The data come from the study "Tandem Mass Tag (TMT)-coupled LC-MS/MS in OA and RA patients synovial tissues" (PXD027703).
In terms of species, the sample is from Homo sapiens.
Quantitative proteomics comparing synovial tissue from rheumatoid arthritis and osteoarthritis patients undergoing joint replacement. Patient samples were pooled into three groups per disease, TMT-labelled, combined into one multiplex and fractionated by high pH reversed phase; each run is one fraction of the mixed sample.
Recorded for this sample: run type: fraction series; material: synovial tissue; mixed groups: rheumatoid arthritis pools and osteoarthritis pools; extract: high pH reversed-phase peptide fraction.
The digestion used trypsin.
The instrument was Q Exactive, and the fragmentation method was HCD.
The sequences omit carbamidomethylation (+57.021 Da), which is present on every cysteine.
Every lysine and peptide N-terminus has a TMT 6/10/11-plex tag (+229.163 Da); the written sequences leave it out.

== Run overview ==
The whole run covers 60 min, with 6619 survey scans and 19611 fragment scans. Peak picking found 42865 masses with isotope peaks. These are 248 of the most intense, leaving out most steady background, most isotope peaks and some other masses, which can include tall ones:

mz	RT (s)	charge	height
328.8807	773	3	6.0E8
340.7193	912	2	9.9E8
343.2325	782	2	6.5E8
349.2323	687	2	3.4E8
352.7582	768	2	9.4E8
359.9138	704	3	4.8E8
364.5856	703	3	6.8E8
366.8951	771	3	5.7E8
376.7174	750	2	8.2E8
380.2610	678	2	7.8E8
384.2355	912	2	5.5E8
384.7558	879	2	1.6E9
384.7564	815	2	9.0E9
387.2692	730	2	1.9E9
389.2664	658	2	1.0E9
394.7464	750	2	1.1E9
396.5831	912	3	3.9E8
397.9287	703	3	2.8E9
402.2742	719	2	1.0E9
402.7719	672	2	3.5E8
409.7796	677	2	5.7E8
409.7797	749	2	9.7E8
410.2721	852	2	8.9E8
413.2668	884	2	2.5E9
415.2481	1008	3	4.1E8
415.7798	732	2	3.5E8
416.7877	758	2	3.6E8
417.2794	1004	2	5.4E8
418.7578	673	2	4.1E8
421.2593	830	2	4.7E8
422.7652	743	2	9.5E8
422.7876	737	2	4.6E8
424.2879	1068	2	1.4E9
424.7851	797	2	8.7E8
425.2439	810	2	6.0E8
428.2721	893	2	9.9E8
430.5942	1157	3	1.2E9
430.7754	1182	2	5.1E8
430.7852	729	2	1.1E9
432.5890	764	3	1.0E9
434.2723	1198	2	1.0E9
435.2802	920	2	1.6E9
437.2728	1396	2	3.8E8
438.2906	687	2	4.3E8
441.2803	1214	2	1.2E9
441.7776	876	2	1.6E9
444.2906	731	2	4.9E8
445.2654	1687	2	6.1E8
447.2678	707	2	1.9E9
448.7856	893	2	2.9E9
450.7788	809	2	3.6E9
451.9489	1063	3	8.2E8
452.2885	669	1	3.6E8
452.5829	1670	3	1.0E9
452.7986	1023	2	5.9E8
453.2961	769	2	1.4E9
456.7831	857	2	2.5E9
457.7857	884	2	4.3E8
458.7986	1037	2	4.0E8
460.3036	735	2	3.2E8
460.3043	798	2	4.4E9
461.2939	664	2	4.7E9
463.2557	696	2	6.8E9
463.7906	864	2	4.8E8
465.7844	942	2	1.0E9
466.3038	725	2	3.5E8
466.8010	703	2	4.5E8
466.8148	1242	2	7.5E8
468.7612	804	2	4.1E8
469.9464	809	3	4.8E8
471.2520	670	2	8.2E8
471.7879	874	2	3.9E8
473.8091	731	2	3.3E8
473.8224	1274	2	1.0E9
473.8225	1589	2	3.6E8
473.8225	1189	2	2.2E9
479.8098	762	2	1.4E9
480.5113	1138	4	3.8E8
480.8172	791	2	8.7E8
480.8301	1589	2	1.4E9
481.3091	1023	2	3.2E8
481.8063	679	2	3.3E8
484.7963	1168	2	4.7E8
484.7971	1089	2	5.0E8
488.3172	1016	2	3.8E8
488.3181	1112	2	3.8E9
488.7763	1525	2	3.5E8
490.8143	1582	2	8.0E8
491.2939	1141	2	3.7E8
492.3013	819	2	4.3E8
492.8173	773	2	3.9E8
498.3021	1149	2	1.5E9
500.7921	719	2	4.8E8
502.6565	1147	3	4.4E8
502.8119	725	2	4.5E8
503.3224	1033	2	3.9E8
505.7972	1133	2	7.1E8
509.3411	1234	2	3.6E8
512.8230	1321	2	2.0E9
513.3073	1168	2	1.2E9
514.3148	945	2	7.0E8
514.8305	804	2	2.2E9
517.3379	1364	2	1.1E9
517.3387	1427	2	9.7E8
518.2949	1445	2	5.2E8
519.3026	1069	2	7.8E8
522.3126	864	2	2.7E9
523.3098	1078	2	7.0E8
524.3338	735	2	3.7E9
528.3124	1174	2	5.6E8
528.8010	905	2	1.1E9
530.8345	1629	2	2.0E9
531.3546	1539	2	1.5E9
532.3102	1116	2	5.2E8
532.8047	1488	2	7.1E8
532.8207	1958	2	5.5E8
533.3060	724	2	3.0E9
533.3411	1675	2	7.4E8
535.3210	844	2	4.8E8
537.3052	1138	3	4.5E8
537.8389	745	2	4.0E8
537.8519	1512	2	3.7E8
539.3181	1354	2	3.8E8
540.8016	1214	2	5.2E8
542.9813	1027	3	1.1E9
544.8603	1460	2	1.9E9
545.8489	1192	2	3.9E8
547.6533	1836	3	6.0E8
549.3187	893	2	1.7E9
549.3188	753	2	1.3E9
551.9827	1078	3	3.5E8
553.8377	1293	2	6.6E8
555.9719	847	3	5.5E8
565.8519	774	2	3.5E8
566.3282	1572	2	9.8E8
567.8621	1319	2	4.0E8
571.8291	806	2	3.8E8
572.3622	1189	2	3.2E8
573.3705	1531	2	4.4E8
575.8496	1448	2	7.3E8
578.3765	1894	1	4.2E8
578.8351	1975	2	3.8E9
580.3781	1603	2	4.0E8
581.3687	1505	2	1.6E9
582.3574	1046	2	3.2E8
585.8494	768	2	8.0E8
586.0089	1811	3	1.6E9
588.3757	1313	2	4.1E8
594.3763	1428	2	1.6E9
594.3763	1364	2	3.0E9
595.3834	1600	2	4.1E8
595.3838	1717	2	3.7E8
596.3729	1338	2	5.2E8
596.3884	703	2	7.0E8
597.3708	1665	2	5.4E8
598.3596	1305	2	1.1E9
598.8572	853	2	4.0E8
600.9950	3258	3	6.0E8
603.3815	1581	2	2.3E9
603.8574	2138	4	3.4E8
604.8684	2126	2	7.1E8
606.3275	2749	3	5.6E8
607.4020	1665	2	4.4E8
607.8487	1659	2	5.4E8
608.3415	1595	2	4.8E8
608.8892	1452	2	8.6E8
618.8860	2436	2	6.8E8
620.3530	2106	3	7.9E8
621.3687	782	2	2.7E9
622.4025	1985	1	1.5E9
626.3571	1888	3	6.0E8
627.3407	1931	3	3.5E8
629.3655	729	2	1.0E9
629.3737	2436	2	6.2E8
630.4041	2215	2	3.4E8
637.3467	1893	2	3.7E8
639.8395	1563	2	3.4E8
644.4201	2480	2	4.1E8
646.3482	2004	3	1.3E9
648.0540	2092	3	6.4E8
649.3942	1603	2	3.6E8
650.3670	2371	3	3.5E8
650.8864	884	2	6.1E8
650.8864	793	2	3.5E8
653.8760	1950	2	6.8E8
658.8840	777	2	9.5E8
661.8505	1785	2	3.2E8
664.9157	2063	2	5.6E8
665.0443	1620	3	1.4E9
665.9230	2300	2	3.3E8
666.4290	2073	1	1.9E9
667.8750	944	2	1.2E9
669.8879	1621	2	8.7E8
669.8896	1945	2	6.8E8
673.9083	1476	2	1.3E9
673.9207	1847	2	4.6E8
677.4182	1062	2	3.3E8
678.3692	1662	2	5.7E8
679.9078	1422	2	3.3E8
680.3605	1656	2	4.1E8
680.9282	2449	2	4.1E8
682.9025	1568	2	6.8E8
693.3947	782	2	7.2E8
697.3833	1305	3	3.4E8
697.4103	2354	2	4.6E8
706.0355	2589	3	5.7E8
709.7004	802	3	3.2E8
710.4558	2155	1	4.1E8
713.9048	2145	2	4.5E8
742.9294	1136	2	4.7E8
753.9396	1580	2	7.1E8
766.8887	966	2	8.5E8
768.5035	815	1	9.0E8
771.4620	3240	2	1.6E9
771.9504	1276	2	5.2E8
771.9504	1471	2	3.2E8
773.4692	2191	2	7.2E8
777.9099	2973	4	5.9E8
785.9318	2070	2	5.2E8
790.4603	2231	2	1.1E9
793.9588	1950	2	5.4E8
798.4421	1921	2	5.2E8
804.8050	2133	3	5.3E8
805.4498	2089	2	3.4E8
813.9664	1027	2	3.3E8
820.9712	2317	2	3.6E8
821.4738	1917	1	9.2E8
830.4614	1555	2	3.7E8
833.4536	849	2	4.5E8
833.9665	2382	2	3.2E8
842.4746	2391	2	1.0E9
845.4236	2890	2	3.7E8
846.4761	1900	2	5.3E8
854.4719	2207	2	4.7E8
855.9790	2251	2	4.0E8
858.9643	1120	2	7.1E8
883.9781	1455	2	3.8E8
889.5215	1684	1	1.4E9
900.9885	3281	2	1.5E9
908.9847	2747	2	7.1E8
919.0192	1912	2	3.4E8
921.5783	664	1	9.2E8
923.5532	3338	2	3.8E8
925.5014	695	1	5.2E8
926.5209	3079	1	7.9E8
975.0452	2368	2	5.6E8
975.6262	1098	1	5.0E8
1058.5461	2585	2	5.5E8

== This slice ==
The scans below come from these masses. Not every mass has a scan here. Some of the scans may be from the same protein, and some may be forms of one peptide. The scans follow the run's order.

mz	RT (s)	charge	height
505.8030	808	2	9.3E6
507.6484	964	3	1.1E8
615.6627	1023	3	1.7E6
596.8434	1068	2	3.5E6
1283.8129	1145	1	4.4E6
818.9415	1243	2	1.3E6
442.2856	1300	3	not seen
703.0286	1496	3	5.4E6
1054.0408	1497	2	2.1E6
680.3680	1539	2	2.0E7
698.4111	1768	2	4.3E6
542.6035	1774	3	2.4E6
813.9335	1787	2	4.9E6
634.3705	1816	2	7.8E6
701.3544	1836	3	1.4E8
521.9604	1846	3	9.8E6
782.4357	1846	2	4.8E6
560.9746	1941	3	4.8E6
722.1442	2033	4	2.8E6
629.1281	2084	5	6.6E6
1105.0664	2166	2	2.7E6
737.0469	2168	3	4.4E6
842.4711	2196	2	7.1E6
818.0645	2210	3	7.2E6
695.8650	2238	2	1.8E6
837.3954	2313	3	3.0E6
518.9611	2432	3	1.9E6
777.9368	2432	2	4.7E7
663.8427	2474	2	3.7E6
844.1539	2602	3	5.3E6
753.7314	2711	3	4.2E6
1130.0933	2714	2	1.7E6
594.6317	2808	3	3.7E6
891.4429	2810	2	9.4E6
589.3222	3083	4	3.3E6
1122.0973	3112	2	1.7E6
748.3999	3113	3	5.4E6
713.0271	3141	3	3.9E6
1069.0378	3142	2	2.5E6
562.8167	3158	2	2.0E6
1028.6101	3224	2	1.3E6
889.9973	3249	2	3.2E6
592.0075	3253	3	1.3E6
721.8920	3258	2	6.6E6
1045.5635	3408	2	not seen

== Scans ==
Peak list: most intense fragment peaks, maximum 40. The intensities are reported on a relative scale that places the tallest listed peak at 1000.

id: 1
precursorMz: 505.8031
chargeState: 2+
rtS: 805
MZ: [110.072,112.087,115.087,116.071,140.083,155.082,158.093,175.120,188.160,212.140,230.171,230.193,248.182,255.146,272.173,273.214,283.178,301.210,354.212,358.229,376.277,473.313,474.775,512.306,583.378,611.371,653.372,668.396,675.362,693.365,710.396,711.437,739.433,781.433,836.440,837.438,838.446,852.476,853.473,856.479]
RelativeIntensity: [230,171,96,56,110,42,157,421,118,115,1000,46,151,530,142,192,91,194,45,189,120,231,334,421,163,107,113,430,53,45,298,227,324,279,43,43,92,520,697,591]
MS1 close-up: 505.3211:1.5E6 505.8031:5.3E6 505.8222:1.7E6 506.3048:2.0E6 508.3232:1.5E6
Assignment: AGPGVGAPR
Confidence: 0.99
Close rivals: nothing close
Fragment ions:
175.120 y1+
272.173 y2+
653.372 y7+
710.396 y8+
301.210 b1+
358.229 b2+
512.306 b4+
611.371 b5+
668.396 b6+
739.433 b7+
158.093 y1-NH3+
255.146 y2-NH3+
693.365 y8-NH3+
273.214 a1+
583.378 a5+
711.437 a7+
112.087 immonium R-NH3
230.171 cleaved tag

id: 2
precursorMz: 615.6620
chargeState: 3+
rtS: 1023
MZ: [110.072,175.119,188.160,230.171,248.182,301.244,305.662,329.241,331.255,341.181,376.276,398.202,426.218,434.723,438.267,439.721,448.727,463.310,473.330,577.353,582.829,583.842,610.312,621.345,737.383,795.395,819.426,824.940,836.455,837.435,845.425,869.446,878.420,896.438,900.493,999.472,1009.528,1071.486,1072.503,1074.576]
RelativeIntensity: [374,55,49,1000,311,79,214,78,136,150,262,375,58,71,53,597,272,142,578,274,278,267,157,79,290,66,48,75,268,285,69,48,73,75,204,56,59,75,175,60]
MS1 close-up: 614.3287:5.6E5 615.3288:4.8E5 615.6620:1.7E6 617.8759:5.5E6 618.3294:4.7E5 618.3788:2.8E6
Assignment: AHGDANTIVCNSK
Confidence: 0.99
Close rivals: nothing close
Fragment ions:
376.276 y1+
463.310 y2+
577.353 y3+
737.383 y4+
836.455 y5+
438.267 b2+
610.312 b4+
305.662 b4++
341.181 b5++
795.395 b6+
398.202 b6++
896.438 b7+
448.727 b7++
1009.528 b8+
819.426 y5-NH3+
439.721 b7-H2O++
110.072 immonium H
230.171 cleaved tag

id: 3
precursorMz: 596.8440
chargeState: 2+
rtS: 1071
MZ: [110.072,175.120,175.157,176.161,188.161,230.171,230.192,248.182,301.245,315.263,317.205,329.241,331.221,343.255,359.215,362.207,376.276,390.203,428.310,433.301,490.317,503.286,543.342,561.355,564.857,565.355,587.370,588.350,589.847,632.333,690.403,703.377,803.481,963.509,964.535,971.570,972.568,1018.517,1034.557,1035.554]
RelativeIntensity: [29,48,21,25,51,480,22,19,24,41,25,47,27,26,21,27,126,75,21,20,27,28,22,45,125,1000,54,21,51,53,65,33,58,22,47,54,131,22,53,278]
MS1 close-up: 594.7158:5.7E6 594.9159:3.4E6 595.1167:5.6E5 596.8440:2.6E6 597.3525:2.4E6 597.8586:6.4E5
Assignment: CLEAGGK
Confidence: 0.35
Close rivals: CLAEGGK [0.35]
Two adjacent residues could be the other way round.
Fragment ions, assuming the first:
376.276 y1+
433.301 y2+
490.317 y3+
561.355 y4+
690.403 y5+
803.481 y6+
390.203 b1+
503.286 b2+
632.333 b3+
703.377 b4+
362.207 a1+
230.171 cleaved tag

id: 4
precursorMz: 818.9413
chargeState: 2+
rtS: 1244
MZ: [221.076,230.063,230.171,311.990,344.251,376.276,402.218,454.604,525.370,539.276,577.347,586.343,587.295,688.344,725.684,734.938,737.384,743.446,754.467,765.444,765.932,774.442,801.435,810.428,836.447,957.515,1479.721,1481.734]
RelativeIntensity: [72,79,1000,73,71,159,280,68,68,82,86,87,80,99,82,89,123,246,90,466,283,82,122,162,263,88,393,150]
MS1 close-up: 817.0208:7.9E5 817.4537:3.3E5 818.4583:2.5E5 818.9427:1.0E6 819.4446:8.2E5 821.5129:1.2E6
Relative to scan 2, this peptide measures about 208.10 Da lighter. The peaks in common include scan 2's y1+, y3+, y4+ and y5+. Shifted by that mass: that scan's b4+ to 402.218 (b2+ here), b6+ to 587.295 (b4+ here), b7+ to 688.344 (b5+ here), b8+ to 801.435 (b6+ here).
Assignment: GDANTIVCNSK
Confidence: 0.99
Close rivals: nothing close
Fragment ions:
376.276 y1+
577.347 y3+
737.384 y4+
836.447 y5+
402.218 b2+
587.295 b4+
688.344 b5+
801.435 b6+
810.428 p-NH3++
230.171 cleaved tag

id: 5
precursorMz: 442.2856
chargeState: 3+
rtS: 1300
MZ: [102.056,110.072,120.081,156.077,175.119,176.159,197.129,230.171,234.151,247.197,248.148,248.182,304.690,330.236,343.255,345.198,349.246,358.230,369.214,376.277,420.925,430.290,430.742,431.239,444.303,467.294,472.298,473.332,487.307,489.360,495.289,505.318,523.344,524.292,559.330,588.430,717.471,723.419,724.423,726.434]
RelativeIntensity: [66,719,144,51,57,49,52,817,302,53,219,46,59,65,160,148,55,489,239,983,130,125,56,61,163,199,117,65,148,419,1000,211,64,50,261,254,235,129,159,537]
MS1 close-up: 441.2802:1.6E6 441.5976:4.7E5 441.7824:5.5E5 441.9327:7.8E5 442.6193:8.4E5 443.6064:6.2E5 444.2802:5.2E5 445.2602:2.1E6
Assignment: QHIEVLK
Confidence: 0.99
Close rivals: nothing close
Fragment ions:
376.277 y1+
489.360 y2+
588.430 y3+
717.471 y4+
358.230 b1+
495.289 b2+
248.148 b2++
304.690 b3++
369.214 b4++
330.236 a1+
467.294 a2+
102.056 immonium E
110.072 immonium H
230.171 cleaved tag

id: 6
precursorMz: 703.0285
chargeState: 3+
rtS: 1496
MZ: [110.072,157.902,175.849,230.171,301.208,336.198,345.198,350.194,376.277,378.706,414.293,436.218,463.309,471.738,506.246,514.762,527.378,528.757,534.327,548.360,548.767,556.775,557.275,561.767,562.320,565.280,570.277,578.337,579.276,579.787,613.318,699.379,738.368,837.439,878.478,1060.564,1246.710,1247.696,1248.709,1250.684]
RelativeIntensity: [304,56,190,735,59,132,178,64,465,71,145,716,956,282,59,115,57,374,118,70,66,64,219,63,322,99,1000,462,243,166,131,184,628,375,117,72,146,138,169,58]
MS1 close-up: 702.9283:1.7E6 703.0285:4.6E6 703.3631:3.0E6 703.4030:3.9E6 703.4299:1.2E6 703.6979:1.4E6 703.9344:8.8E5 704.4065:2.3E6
Assignment: FNAHGDANTIVCN(+0.98)SK
Confidence: 0.99
Close rivals: nothing close
Fragment ions:
376.277 y1+
463.309 y2+
578.337 y3+
738.368 y4+
837.439 y5+
562.320 b3+
699.379 b4+
350.194 b4++
378.706 b5++
436.218 b6++
471.738 b7++
528.757 b8++
579.276 b9++
570.277 b9-H2O++
534.327 a3+
110.072 immonium H
230.171 cleaved tag

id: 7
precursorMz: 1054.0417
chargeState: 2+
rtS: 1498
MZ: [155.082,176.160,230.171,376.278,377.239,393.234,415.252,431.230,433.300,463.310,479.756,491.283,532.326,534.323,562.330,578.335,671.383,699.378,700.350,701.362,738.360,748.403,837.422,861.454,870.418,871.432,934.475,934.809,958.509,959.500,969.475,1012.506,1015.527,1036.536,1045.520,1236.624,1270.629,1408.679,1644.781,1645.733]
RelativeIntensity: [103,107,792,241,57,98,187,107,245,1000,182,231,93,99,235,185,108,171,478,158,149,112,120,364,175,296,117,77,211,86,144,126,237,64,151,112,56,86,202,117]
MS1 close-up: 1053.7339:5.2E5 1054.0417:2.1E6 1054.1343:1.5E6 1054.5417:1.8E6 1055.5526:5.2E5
Same neutral mass as scan 6, at another charge and at about the same time. Recurring here: that scan's b3+, b4+, y1+, y2+, y3+, y4+ and y5+.
Assignment: FNAHGDANTIVCN(+0.98)SK
Confidence: 0.99
Close rivals: nothing close
Fragment ions:
376.278 y1+
463.310 y2+
578.335 y3+
738.360 y4+
837.422 y5+
1236.624 y9+
1408.679 y11+
377.239 b1+
491.283 b2+
562.330 b3+
699.378 b4+
871.432 b6+
1270.629 b10+
1644.781 b13+
534.323 a3+
671.383 a4+
1045.520 p-NH3++
230.171 cleaved tag

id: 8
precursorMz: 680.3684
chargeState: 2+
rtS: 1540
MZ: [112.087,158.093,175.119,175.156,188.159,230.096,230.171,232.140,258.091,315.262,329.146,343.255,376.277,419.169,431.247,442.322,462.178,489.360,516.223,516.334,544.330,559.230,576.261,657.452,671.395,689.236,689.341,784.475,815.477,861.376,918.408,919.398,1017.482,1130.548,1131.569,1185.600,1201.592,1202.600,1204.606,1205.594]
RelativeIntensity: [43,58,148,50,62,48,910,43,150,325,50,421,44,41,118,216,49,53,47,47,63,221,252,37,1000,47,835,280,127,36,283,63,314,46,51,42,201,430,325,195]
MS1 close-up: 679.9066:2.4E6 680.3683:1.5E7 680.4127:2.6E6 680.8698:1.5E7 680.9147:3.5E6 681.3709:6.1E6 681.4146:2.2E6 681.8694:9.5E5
Assignment: LVGGDIPCSGR
Confidence: 0.99
Close rivals: nothing close
Fragment ions:
175.119 y1+
232.140 y2+
576.261 y5+
689.341 y6+
861.376 y8+
918.408 y9+
1017.482 y10+
343.255 b1+
442.322 b2+
671.395 b5+
784.475 b6+
1185.600 b10+
158.093 y1-NH3+
462.178 y4-NH3+
559.230 y5-NH3+
315.262 a1+
230.096 internal-PC-CO
258.091 internal-PC
329.146 internal-VGGD
112.087 immonium R-NH3
230.171 cleaved tag

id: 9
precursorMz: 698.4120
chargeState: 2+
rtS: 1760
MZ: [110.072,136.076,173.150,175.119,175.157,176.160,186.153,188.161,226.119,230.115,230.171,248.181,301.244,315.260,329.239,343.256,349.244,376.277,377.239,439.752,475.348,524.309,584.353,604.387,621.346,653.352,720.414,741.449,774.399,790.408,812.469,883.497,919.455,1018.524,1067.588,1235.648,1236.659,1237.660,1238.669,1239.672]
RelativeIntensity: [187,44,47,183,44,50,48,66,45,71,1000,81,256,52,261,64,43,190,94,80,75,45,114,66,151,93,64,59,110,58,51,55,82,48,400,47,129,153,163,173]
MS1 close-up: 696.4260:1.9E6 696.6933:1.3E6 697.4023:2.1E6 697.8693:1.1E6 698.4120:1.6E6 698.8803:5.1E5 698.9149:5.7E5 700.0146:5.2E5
Assignment: VPSVAEAPQLR
Confidence: 0.70
Close rivals: nothing close
Fragment ions:
175.119 y1+
584.353 y5+
1067.588 y10+
329.239 b1+
812.469 b6+
301.244 a1+
230.171 cleaved tag

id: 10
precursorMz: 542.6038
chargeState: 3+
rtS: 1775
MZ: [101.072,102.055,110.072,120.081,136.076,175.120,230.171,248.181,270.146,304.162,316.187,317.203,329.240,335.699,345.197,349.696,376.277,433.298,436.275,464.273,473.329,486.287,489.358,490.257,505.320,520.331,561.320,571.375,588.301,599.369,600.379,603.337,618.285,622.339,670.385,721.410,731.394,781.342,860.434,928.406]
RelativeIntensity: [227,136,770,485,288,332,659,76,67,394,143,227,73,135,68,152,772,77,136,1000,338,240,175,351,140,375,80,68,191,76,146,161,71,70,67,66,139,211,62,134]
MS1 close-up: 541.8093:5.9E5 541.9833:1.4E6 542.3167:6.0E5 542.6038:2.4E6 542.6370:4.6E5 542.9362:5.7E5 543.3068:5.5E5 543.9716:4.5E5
Assignment: SFPHFYQADER
Confidence: 0.99
Close rivals: nothing close
Fragment ions:
175.120 y1+
304.162 y2+
618.285 y5+
781.342 y6+
928.406 y7+
317.203 b1+
464.273 b2+
561.320 b3+
349.696 b4++
436.275 a2+
101.072 immonium Q
102.055 immonium E
110.072 immonium H
120.081 immonium F
136.076 immonium Y
230.171 cleaved tag

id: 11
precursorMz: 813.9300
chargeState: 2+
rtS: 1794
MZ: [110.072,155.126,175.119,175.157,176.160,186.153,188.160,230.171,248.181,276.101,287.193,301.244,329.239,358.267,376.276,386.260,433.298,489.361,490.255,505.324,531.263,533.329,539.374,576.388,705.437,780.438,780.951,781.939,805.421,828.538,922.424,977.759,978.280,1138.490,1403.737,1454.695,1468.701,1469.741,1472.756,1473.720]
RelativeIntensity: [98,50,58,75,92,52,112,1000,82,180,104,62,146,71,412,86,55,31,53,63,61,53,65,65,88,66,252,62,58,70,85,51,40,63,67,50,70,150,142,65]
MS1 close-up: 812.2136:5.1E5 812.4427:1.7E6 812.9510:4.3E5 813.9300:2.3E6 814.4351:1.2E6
Assignment: GVFCNDESIK
Confidence: 0.90
Close rivals: nothing close
Fragment ions:
376.276 y1+
489.361 y2+
576.388 y3+
705.437 y4+
287.193 b1+
386.260 b2+
533.329 b3+
922.424 b6+
1138.490 b8+
358.267 a2+
505.324 a3+
805.421 p-NH3++
230.171 cleaved tag

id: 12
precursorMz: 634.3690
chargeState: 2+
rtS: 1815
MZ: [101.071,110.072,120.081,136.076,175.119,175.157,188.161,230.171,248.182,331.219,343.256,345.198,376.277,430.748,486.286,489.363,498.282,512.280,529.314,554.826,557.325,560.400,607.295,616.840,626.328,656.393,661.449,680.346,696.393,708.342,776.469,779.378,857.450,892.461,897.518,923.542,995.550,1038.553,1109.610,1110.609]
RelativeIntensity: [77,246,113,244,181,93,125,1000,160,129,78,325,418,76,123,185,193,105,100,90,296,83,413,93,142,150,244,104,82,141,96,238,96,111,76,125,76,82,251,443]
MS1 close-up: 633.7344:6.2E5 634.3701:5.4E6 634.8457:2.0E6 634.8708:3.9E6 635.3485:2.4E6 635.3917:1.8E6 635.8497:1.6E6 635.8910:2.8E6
Assignment: DFDTALK
Confidence: 0.99
Close rivals: nothing close
Fragment ions:
376.277 y1+
489.363 y2+
560.400 y3+
661.449 y4+
776.469 y5+
923.542 y6+
345.198 b1+
607.295 b3+
708.342 b4+
779.378 b5+
892.461 b6+
680.346 a4+
120.081 immonium F
230.171 cleaved tag

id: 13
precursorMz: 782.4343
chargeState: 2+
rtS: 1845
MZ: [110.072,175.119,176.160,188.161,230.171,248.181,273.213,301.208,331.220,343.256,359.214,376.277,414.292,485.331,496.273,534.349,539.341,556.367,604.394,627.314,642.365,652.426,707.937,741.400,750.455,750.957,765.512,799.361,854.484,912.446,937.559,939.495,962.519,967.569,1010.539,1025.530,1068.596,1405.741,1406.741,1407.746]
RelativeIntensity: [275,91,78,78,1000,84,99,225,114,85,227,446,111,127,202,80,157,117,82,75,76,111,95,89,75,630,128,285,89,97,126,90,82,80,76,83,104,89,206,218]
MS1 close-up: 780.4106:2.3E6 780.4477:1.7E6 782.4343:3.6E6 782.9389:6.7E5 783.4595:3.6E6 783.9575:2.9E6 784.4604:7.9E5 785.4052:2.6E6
Assignment: EHMGDILYK
Confidence: 0.99
Close rivals: nothing close
Fragment ions:
376.277 y1+
539.341 y2+
652.426 y3+
765.512 y4+
937.559 y6+
1068.596 y7+
359.214 b1+
496.273 b2+
627.314 b3+
799.361 b5+
912.446 b6+
1025.530 b7+
331.220 a1+
110.072 immonium H
230.171 cleaved tag

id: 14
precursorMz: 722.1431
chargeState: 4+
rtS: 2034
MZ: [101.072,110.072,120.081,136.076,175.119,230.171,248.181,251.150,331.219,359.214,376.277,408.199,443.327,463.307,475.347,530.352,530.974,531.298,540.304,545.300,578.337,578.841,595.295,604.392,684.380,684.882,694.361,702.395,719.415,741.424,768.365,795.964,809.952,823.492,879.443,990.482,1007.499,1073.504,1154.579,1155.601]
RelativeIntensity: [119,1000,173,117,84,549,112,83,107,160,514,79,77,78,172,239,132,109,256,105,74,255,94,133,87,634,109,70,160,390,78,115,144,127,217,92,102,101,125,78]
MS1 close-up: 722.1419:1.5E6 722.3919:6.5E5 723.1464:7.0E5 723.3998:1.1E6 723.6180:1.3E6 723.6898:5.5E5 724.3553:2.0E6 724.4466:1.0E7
Assignment: EPTQNKPDLHLFQCDEVK
Confidence: 0.99
Close rivals: nothing close
Fragment ions:
376.277 y1+
475.347 y2+
604.392 y3+
719.415 y4+
879.443 y5+
1007.499 y6+
1154.579 y7+
359.214 b1+
578.841 b6++
684.882 b8++
741.424 b9++
809.952 b10++
540.304 b10+++
702.395 y4-NH3+
990.482 y6-NH3+
331.219 a1+
251.150 internal-LH
101.072 immonium Q
110.072 immonium H
120.081 immonium F
230.171 cleaved tag

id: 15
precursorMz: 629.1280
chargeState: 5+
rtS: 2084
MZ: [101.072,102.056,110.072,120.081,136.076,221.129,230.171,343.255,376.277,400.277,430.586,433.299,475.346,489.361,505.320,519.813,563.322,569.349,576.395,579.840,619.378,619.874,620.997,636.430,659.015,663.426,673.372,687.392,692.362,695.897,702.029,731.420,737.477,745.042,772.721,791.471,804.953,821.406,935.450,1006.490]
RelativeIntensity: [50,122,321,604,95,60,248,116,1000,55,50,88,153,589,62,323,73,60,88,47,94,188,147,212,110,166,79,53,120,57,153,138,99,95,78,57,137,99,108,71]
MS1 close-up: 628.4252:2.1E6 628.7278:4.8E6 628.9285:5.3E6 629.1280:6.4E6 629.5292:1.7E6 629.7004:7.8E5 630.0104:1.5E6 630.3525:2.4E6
Assignment: no confident match

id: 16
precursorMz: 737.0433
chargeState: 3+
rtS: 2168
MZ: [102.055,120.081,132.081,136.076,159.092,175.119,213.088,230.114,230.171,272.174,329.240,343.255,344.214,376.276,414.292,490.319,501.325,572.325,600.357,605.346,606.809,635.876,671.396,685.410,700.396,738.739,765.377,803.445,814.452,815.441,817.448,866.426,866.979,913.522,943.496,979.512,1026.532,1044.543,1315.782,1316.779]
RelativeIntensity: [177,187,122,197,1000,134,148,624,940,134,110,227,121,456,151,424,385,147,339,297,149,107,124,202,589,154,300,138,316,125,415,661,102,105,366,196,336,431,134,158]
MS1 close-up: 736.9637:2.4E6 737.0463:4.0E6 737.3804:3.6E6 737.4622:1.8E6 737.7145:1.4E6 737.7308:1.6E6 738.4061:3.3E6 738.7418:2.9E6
Assignment: LASPSEETWITCDNK
Confidence: 0.90
Close rivals: nothing close
Fragment ions:
376.276 y1+
490.319 y2+
605.346 y3+
765.377 y4+
866.426 y5+
979.512 y6+
343.255 b1+
414.292 b2+
501.325 b3+
685.410 b5+
814.452 b6+
943.496 b7+
1044.543 b8+
1026.532 b8-H2O+
102.055 immonium E
159.092 immonium W
230.171 cleaved tag

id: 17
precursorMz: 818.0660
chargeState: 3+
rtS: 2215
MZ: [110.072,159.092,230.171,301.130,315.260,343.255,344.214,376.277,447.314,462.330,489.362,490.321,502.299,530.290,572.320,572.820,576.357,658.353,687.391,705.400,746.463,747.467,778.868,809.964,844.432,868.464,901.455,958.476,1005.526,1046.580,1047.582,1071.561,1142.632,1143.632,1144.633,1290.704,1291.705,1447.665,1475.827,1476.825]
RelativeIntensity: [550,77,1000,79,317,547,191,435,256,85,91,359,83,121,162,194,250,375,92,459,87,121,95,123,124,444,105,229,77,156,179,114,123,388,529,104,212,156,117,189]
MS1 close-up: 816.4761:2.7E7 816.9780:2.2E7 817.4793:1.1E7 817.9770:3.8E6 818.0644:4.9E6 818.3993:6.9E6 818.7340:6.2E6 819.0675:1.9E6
Assignment: NWQWGGLTCDHYEEAK
Confidence: 0.99
Close rivals: nothing close
Fragment ions:
376.277 y1+
447.314 y2+
576.357 y3+
705.400 y4+
868.464 y5+
1005.526 y6+
344.214 b1+
530.290 b2+
658.353 b3+
844.432 b4+
901.455 b5+
958.476 b6+
1071.561 b7+
1447.665 b10+
687.391 y4-H2O+
502.299 a2+
301.130 internal-HY
110.072 immonium H
159.092 immonium W
230.171 cleaved tag

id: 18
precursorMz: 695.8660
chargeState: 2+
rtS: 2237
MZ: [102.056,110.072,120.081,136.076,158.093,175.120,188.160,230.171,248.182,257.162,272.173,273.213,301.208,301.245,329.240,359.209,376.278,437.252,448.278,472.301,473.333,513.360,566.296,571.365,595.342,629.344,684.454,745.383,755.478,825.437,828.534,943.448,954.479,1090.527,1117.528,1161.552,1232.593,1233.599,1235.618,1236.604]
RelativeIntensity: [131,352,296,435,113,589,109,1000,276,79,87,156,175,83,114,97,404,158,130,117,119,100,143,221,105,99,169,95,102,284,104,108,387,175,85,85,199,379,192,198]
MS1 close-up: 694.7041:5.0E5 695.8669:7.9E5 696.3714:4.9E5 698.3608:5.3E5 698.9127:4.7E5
Assignment: AFFTEEYVR
Confidence: 0.99
Close rivals: nothing close
Fragment ions:
175.120 y1+
437.252 y3+
566.296 y4+
943.448 y7+
1090.527 y8+
301.208 b1+
448.278 b2+
595.342 b3+
825.437 b5+
954.479 b6+
158.093 y1-NH3+
257.162 y2-NH3+
273.213 a1+
102.056 immonium E
120.081 immonium F
136.076 immonium Y
230.171 cleaved tag

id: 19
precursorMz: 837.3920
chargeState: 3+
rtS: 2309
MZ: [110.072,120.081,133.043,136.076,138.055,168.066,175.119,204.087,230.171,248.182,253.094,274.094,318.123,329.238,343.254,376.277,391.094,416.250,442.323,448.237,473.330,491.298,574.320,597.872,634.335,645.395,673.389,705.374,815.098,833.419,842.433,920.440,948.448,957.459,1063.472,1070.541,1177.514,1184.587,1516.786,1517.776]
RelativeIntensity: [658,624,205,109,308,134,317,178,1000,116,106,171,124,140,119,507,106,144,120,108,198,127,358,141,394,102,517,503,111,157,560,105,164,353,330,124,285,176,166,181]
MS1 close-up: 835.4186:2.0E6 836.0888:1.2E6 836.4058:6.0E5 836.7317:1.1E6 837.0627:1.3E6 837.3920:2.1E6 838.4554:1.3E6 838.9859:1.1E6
Assignment: WGTVCDDNFNIDHASVICR picked at isotope +2
Confidence: 0.90
Close rivals: nothing close
Fragment ions:
175.119 y1+
448.237 y3+
634.335 y5+
705.374 y6+
842.433 y7+
957.459 y8+
1070.541 y9+
1184.587 y10+
416.250 b1+
574.320 b3+
673.389 b4+
833.419 b5+
948.448 b6+
1063.472 b7+
1177.514 b8+
318.123 y2-NH3+
645.395 a4+
253.094 internal-DH
391.094 internal-CDD
110.072 immonium H
120.081 immonium F
133.043 immonium C(cam)
230.171 cleaved tag

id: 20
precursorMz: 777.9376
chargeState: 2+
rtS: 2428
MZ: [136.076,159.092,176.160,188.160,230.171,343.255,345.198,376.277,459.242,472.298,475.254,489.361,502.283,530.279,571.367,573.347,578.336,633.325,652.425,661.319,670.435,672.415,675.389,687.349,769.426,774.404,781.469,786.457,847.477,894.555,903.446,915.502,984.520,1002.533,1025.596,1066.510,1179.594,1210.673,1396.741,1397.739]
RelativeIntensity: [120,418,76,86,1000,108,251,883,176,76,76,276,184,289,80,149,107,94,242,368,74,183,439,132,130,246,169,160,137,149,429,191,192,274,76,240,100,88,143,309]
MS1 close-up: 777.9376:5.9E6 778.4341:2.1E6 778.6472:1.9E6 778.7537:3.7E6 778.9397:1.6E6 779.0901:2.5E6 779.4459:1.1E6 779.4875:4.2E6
Assignment: DNAMLEYLK
Confidence: 0.99
Close rivals: nothing close
Fragment ions:
376.277 y1+
489.361 y2+
652.425 y3+
781.469 y4+
894.555 y5+
1025.596 y6+
1210.673 y8+
345.198 b1+
459.242 b2+
530.279 b3+
661.319 b4+
774.404 b5+
903.446 b6+
1066.510 b7+
1179.594 b8+
502.283 a3+
633.325 a4+
769.426 p-NH3++
136.076 immonium Y
230.171 cleaved tag

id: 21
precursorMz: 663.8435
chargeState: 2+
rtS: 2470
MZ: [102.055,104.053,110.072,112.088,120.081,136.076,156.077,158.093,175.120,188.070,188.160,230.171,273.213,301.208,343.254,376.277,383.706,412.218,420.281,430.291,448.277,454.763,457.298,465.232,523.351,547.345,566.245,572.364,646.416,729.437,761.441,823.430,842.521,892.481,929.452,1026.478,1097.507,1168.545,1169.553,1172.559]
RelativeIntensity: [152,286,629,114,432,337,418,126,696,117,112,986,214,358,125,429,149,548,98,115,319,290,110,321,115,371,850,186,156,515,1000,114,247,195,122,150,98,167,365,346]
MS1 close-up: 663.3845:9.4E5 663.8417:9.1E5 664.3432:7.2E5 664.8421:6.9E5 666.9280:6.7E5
Assignment: AFVVDMMER
Confidence: 0.99
Close rivals: nothing close
Fragment ions:
175.120 y1+
566.245 y4+
1026.478 y8+
301.208 b1+
448.277 b2+
547.345 b3+
646.416 b4+
761.441 b5+
892.481 b6+
158.093 y1-NH3+
273.213 a1+
420.281 a2+
102.055 immonium E
104.053 immonium M
112.088 immonium R-NH3
120.081 immonium F
230.171 cleaved tag

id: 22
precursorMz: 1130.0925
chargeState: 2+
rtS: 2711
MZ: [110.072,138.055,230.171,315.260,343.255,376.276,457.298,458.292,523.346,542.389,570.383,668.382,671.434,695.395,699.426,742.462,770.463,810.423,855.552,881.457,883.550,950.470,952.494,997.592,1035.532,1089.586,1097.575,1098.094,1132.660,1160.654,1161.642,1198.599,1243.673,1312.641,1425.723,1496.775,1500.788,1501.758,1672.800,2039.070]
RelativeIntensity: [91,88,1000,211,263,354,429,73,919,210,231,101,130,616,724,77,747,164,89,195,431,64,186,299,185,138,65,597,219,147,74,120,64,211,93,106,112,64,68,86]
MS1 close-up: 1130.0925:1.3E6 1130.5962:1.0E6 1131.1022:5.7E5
Assignment: LNLEAINYM(+15.99)AADGDFK
Confidence: 0.99
Close rivals: nothing close
Fragment ions:
376.276 y1+
523.346 y2+
695.395 y4+
810.423 y5+
881.457 y6+
952.494 y7+
343.255 b1+
457.298 b2+
570.383 b3+
699.426 b4+
770.463 b5+
883.550 b6+
997.592 b7+
1160.654 b8+
1035.532 y8-CH4SO+
1198.599 y9-CH4SO+
1312.641 y10-CH4SO+
1425.723 y11-CH4SO+
1500.788 b12-CH4SO+
315.260 a1+
542.389 a3+
671.434 a4+
855.552 a6+
1132.660 a8+
1098.094 p-CH4SO++
230.171 cleaved tag

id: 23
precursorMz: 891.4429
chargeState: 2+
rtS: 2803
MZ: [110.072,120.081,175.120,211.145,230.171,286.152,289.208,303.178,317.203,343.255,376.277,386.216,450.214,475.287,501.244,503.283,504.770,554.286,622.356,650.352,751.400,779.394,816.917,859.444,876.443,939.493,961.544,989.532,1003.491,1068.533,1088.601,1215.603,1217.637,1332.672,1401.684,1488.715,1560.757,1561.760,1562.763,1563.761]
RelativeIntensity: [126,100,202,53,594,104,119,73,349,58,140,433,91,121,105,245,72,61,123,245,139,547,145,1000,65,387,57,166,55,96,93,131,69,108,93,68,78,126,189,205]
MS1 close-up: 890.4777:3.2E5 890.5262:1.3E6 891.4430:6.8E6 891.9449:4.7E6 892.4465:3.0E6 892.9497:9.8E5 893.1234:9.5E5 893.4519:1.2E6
Assignment: SWFEPLVEDM(+15.99)QR
Confidence: 0.99
Close rivals: nothing close
Fragment ions:
175.120 y1+
303.178 y2+
450.214 y3+
1003.491 y8+
317.203 b1+
503.283 b2+
650.352 b3+
779.394 b4+
876.443 b5+
989.532 b6+
1088.601 b7+
1217.637 b8+
1332.672 b9+
286.152 y2-NH3+
386.216 y3-CH4SO+
501.244 y4-CH4SO+
939.493 y8-CH4SO+
1068.533 y9-CH4SO+
1215.603 y10-CH4SO+
1401.684 y11-CH4SO+
289.208 a1+
475.287 a2+
622.356 a3+
751.400 a4+
859.444 p-CH4SO++
554.286 internal-PLVED
120.081 immonium F
230.171 cleaved tag

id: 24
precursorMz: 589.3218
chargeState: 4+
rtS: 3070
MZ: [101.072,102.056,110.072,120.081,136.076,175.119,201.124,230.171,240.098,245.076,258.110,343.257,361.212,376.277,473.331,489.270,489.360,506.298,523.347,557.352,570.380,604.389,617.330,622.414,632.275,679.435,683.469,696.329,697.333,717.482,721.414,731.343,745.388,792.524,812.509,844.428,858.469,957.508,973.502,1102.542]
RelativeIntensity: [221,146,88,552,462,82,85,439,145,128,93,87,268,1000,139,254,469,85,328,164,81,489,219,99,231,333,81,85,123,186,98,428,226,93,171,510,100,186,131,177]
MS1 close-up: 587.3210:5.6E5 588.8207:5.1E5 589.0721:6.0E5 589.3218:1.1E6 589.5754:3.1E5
Assignment: unidentified

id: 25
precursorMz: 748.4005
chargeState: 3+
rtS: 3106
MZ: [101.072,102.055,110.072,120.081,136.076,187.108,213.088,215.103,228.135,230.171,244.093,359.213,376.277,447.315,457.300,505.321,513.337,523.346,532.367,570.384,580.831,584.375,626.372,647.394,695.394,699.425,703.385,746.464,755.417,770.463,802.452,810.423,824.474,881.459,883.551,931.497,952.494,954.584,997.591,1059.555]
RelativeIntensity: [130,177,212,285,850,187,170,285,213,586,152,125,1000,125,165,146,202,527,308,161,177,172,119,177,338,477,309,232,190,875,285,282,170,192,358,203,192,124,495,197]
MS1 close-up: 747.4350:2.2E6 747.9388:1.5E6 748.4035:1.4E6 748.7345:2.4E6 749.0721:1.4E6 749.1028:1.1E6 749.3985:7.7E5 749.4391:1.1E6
Compared with scan 22, this peptide measures about 15.99 Da lighter. Recurring here: scan 22's b6+, b7+, y1+, y2+, y4+, y5+, y6+ and y7+.
Assignment: LNLEAINYMAADGDFK
Confidence: 0.99
Close rivals: nothing close
Fragment ions:
376.277 y1+
523.346 y2+
695.394 y4+
810.423 y5+
881.459 y6+
952.494 y7+
457.300 b2+
570.384 b3+
699.425 b4+
770.463 b5+
883.551 b6+
997.591 b7+
228.135 internal-NL
244.093 internal-ADG
102.055 immonium E
120.081 immonium F
136.076 immonium Y
230.171 cleaved tag

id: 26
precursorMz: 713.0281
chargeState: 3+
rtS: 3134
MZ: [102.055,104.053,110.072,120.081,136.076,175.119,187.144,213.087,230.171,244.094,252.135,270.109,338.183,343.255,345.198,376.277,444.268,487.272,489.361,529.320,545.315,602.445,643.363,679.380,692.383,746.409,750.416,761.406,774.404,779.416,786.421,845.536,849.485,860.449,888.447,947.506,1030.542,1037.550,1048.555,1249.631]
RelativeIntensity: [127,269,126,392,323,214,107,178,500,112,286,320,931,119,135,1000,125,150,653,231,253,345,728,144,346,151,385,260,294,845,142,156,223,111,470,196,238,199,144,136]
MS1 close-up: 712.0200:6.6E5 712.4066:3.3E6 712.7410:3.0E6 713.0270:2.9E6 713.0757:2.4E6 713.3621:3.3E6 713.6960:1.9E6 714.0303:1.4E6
Assignment: IGENMNPDGMVALLDYR
Confidence: 0.99
Close rivals: nothing close
Fragment ions:
175.119 y1+
338.183 y2+
679.380 y5+
750.416 y6+
849.485 y7+
1037.550 y9+
1249.631 y11+
343.255 b1+
529.320 b3+
643.363 b4+
774.404 b5+
888.447 b6+
746.409 a5+
860.449 a6+
270.109 internal-PDG
102.055 immonium E
104.053 immonium M
136.076 immonium Y
230.171 cleaved tag

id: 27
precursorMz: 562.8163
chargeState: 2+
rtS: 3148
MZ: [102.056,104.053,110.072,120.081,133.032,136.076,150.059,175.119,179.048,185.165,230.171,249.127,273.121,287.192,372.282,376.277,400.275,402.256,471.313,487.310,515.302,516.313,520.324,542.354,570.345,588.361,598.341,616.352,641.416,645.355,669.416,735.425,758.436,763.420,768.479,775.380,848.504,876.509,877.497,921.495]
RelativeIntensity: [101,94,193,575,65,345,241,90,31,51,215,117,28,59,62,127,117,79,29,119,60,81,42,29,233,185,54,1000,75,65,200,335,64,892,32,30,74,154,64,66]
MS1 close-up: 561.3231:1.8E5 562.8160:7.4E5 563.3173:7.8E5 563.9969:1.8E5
Assignment: GISEFIVM
Confidence: 0.99
Close rivals: nothing close
Fragment ions:
150.059 y1+
249.127 y2+
287.192 b1+
400.275 b2+
487.310 b3+
616.352 b4+
763.420 b5+
876.509 b6+
598.341 b4-H2O+
372.282 a2+
588.361 a4+
735.425 a5+
848.504 a6+
102.056 immonium E
104.053 immonium M
120.081 immonium F
230.171 cleaved tag

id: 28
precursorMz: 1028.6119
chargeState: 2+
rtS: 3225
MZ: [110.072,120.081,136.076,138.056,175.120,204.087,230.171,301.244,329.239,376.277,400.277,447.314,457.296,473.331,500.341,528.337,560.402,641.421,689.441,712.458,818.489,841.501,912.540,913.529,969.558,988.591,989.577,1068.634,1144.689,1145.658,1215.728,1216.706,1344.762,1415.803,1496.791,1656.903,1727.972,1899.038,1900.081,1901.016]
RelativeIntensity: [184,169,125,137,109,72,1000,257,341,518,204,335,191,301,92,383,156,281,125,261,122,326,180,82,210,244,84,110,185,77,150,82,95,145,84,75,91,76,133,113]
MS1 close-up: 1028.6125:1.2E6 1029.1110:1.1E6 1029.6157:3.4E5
Assignment: VAGALAEAGVGLEEIAK
Confidence: 0.99
Close rivals: nothing close
Fragment ions:
376.277 y1+
447.314 y2+
560.402 y3+
689.441 y4+
818.489 y5+
988.591 y7+
1144.689 y9+
1215.728 y10+
1344.762 y11+
1415.803 y12+
1727.972 y16+
329.239 b1+
400.277 b2+
457.296 b3+
528.337 b4+
641.421 b5+
712.458 b6+
841.501 b7+
912.540 b8+
969.558 b9+
1068.634 b10+
301.244 a1+
500.341 a4+
230.171 cleaved tag

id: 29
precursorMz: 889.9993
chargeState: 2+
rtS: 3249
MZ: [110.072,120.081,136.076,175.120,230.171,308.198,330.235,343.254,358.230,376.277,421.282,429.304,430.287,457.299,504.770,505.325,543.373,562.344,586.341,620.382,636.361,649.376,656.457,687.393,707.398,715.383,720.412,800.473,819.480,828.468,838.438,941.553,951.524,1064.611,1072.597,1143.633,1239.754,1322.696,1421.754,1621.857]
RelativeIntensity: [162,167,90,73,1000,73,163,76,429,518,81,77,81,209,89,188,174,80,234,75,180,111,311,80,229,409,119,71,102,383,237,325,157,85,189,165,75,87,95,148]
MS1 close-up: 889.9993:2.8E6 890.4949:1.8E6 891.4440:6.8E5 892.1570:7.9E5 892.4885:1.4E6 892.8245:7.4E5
Assignment: QVEELLMAMEK
Confidence: 0.99
Close rivals: nothing close
Fragment ions:
376.277 y1+
636.361 y3+
707.398 y4+
838.438 y5+
951.524 y6+
1064.611 y7+
1322.696 y9+
1421.754 y10+
358.230 b1+
457.299 b2+
586.341 b3+
715.383 b4+
828.468 b5+
941.553 b6+
1072.597 b7+
1143.633 b8+
330.235 a1+
429.304 a2+
687.393 a4+
800.473 a5+
230.171 cleaved tag

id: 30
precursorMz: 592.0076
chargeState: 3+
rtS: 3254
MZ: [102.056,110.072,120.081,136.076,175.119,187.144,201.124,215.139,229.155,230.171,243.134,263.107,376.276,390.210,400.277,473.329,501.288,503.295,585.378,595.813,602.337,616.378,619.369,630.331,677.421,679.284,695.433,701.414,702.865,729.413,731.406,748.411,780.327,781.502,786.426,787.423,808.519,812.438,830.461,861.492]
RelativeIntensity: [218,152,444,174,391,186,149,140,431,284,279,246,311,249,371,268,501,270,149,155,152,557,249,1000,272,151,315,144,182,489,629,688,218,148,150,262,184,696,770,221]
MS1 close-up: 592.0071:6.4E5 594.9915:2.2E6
Assignment: unidentified

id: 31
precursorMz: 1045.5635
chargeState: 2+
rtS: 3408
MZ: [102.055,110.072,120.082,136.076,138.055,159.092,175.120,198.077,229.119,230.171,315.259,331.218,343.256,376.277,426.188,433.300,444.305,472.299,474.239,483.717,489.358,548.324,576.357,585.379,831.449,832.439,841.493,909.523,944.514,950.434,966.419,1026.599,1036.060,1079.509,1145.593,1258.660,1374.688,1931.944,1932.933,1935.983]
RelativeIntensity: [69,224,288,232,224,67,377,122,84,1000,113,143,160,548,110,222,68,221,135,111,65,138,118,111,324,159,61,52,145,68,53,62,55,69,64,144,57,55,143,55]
Assignment: LELMDIIAENVLSEDR picked at isotope +1
Confidence: 0.80
Close rivals: nothing close
Fragment ions:
175.120 y1+
1145.593 y10+
1258.660 y11+
343.256 b1+
472.299 b2+
585.379 b3+
831.449 b5+
944.514 b6+
315.259 a1+
444.305 a2+
1036.060 p-H2O++
102.055 immonium E
230.171 cleaved tag

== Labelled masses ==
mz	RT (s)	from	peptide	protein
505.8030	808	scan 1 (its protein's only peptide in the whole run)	AGPGVGAPR	PPP1R18 (rests on one peptide)
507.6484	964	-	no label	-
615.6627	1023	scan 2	AHGDANTIVCNSK	LGALS1
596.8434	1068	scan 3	CLEAGGK (only a guess)	-
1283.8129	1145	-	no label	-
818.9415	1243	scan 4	GDANTIVCNSK	LGALS1
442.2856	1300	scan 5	QHIEVLK	ERC1 (or a close relative)
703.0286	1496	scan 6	FNAHGDANTIVCN(+0.98)SK	LGALS1
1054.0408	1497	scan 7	FNAHGDANTIVCN(+0.98)SK	LGALS1
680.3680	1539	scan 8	LVGGDIPCSGR	CD163
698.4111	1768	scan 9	VPSVAEAPQLR (uncertain)	KANK2, if the peptide is right
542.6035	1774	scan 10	SFPHFYQADER	SCARB2
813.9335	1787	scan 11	GVFCNDESIK	PLPP1
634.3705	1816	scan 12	DFDTALK	STIP1
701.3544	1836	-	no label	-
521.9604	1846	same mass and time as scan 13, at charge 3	EHMGDILYK	ATP6V1A
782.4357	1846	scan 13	EHMGDILYK	ATP6V1A
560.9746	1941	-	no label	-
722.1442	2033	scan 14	EPTQNKPDLHLFQCDEVK	EPS8
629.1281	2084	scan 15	no label	-
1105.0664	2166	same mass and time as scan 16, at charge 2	LASPSEETWITCDNK	CD163
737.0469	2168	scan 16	LASPSEETWITCDNK	CD163
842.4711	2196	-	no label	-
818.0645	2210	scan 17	NWQWGGLTCDHYEEAK	CD163
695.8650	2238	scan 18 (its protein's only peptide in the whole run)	AFFTEEYVR	DOCK2 (rests on one peptide)
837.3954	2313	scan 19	WGTVCDDNFNIDHASVICR picked at isotope +2	CD163
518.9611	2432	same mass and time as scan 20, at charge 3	DNAMLEYLK	EZR
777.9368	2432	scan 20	DNAMLEYLK	EZR
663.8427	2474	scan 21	AFVVDMMER	VWF
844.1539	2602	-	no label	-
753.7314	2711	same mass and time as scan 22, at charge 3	LNLEAINYM(+15.99)AADGDFK	LGALS1
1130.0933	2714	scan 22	LNLEAINYM(+15.99)AADGDFK	LGALS1
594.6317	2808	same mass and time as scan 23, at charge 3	SWFEPLVEDM(+15.99)QR	APOE
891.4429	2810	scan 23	SWFEPLVEDM(+15.99)QR	APOE
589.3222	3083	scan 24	no label	-
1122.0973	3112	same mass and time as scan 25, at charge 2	LNLEAINYMAADGDFK	LGALS1
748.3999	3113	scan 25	LNLEAINYMAADGDFK	LGALS1
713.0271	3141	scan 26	IGENMNPDGMVALLDYR	TPT1
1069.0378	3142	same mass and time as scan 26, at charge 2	IGENMNPDGMVALLDYR	TPT1
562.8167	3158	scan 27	GISEFIVM	SNU13
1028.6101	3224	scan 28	VAGALAEAGVGLEEIAK	TKFC
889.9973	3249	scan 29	QVEELLMAMEK	ERC1
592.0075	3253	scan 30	no label	-
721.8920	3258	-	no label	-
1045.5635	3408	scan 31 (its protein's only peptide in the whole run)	LELMDIIAENVLSEDR picked at isotope +1 (uncertain)	VPS33A, if the peptide is right (rests on one peptide)

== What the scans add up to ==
- Scans 2, 4, 6, 7, 22 and 25: 4 peptides of Galectin-1 (LGALS1, P09382). These scans cover residues 50-64 and 113-128 of its 135 residues.
- Scans 5 and 29: 2 peptides of ELKS/Rab6-interacting/CAST family member 1 (ERC1, Q8IUD2). These scans cover residues 501-507 and 873-883 of its 1116 residues. 1 of the peptides could also come from a close relative.
- Scans 8, 16, 17 and 19: 4 peptides of Scavenger receptor cysteine-rich type 1 protein M130 (CD163, Q86VB7). These scans cover residues 180-198, 454-469, 480-490 and 914-928 of its 1156 residues.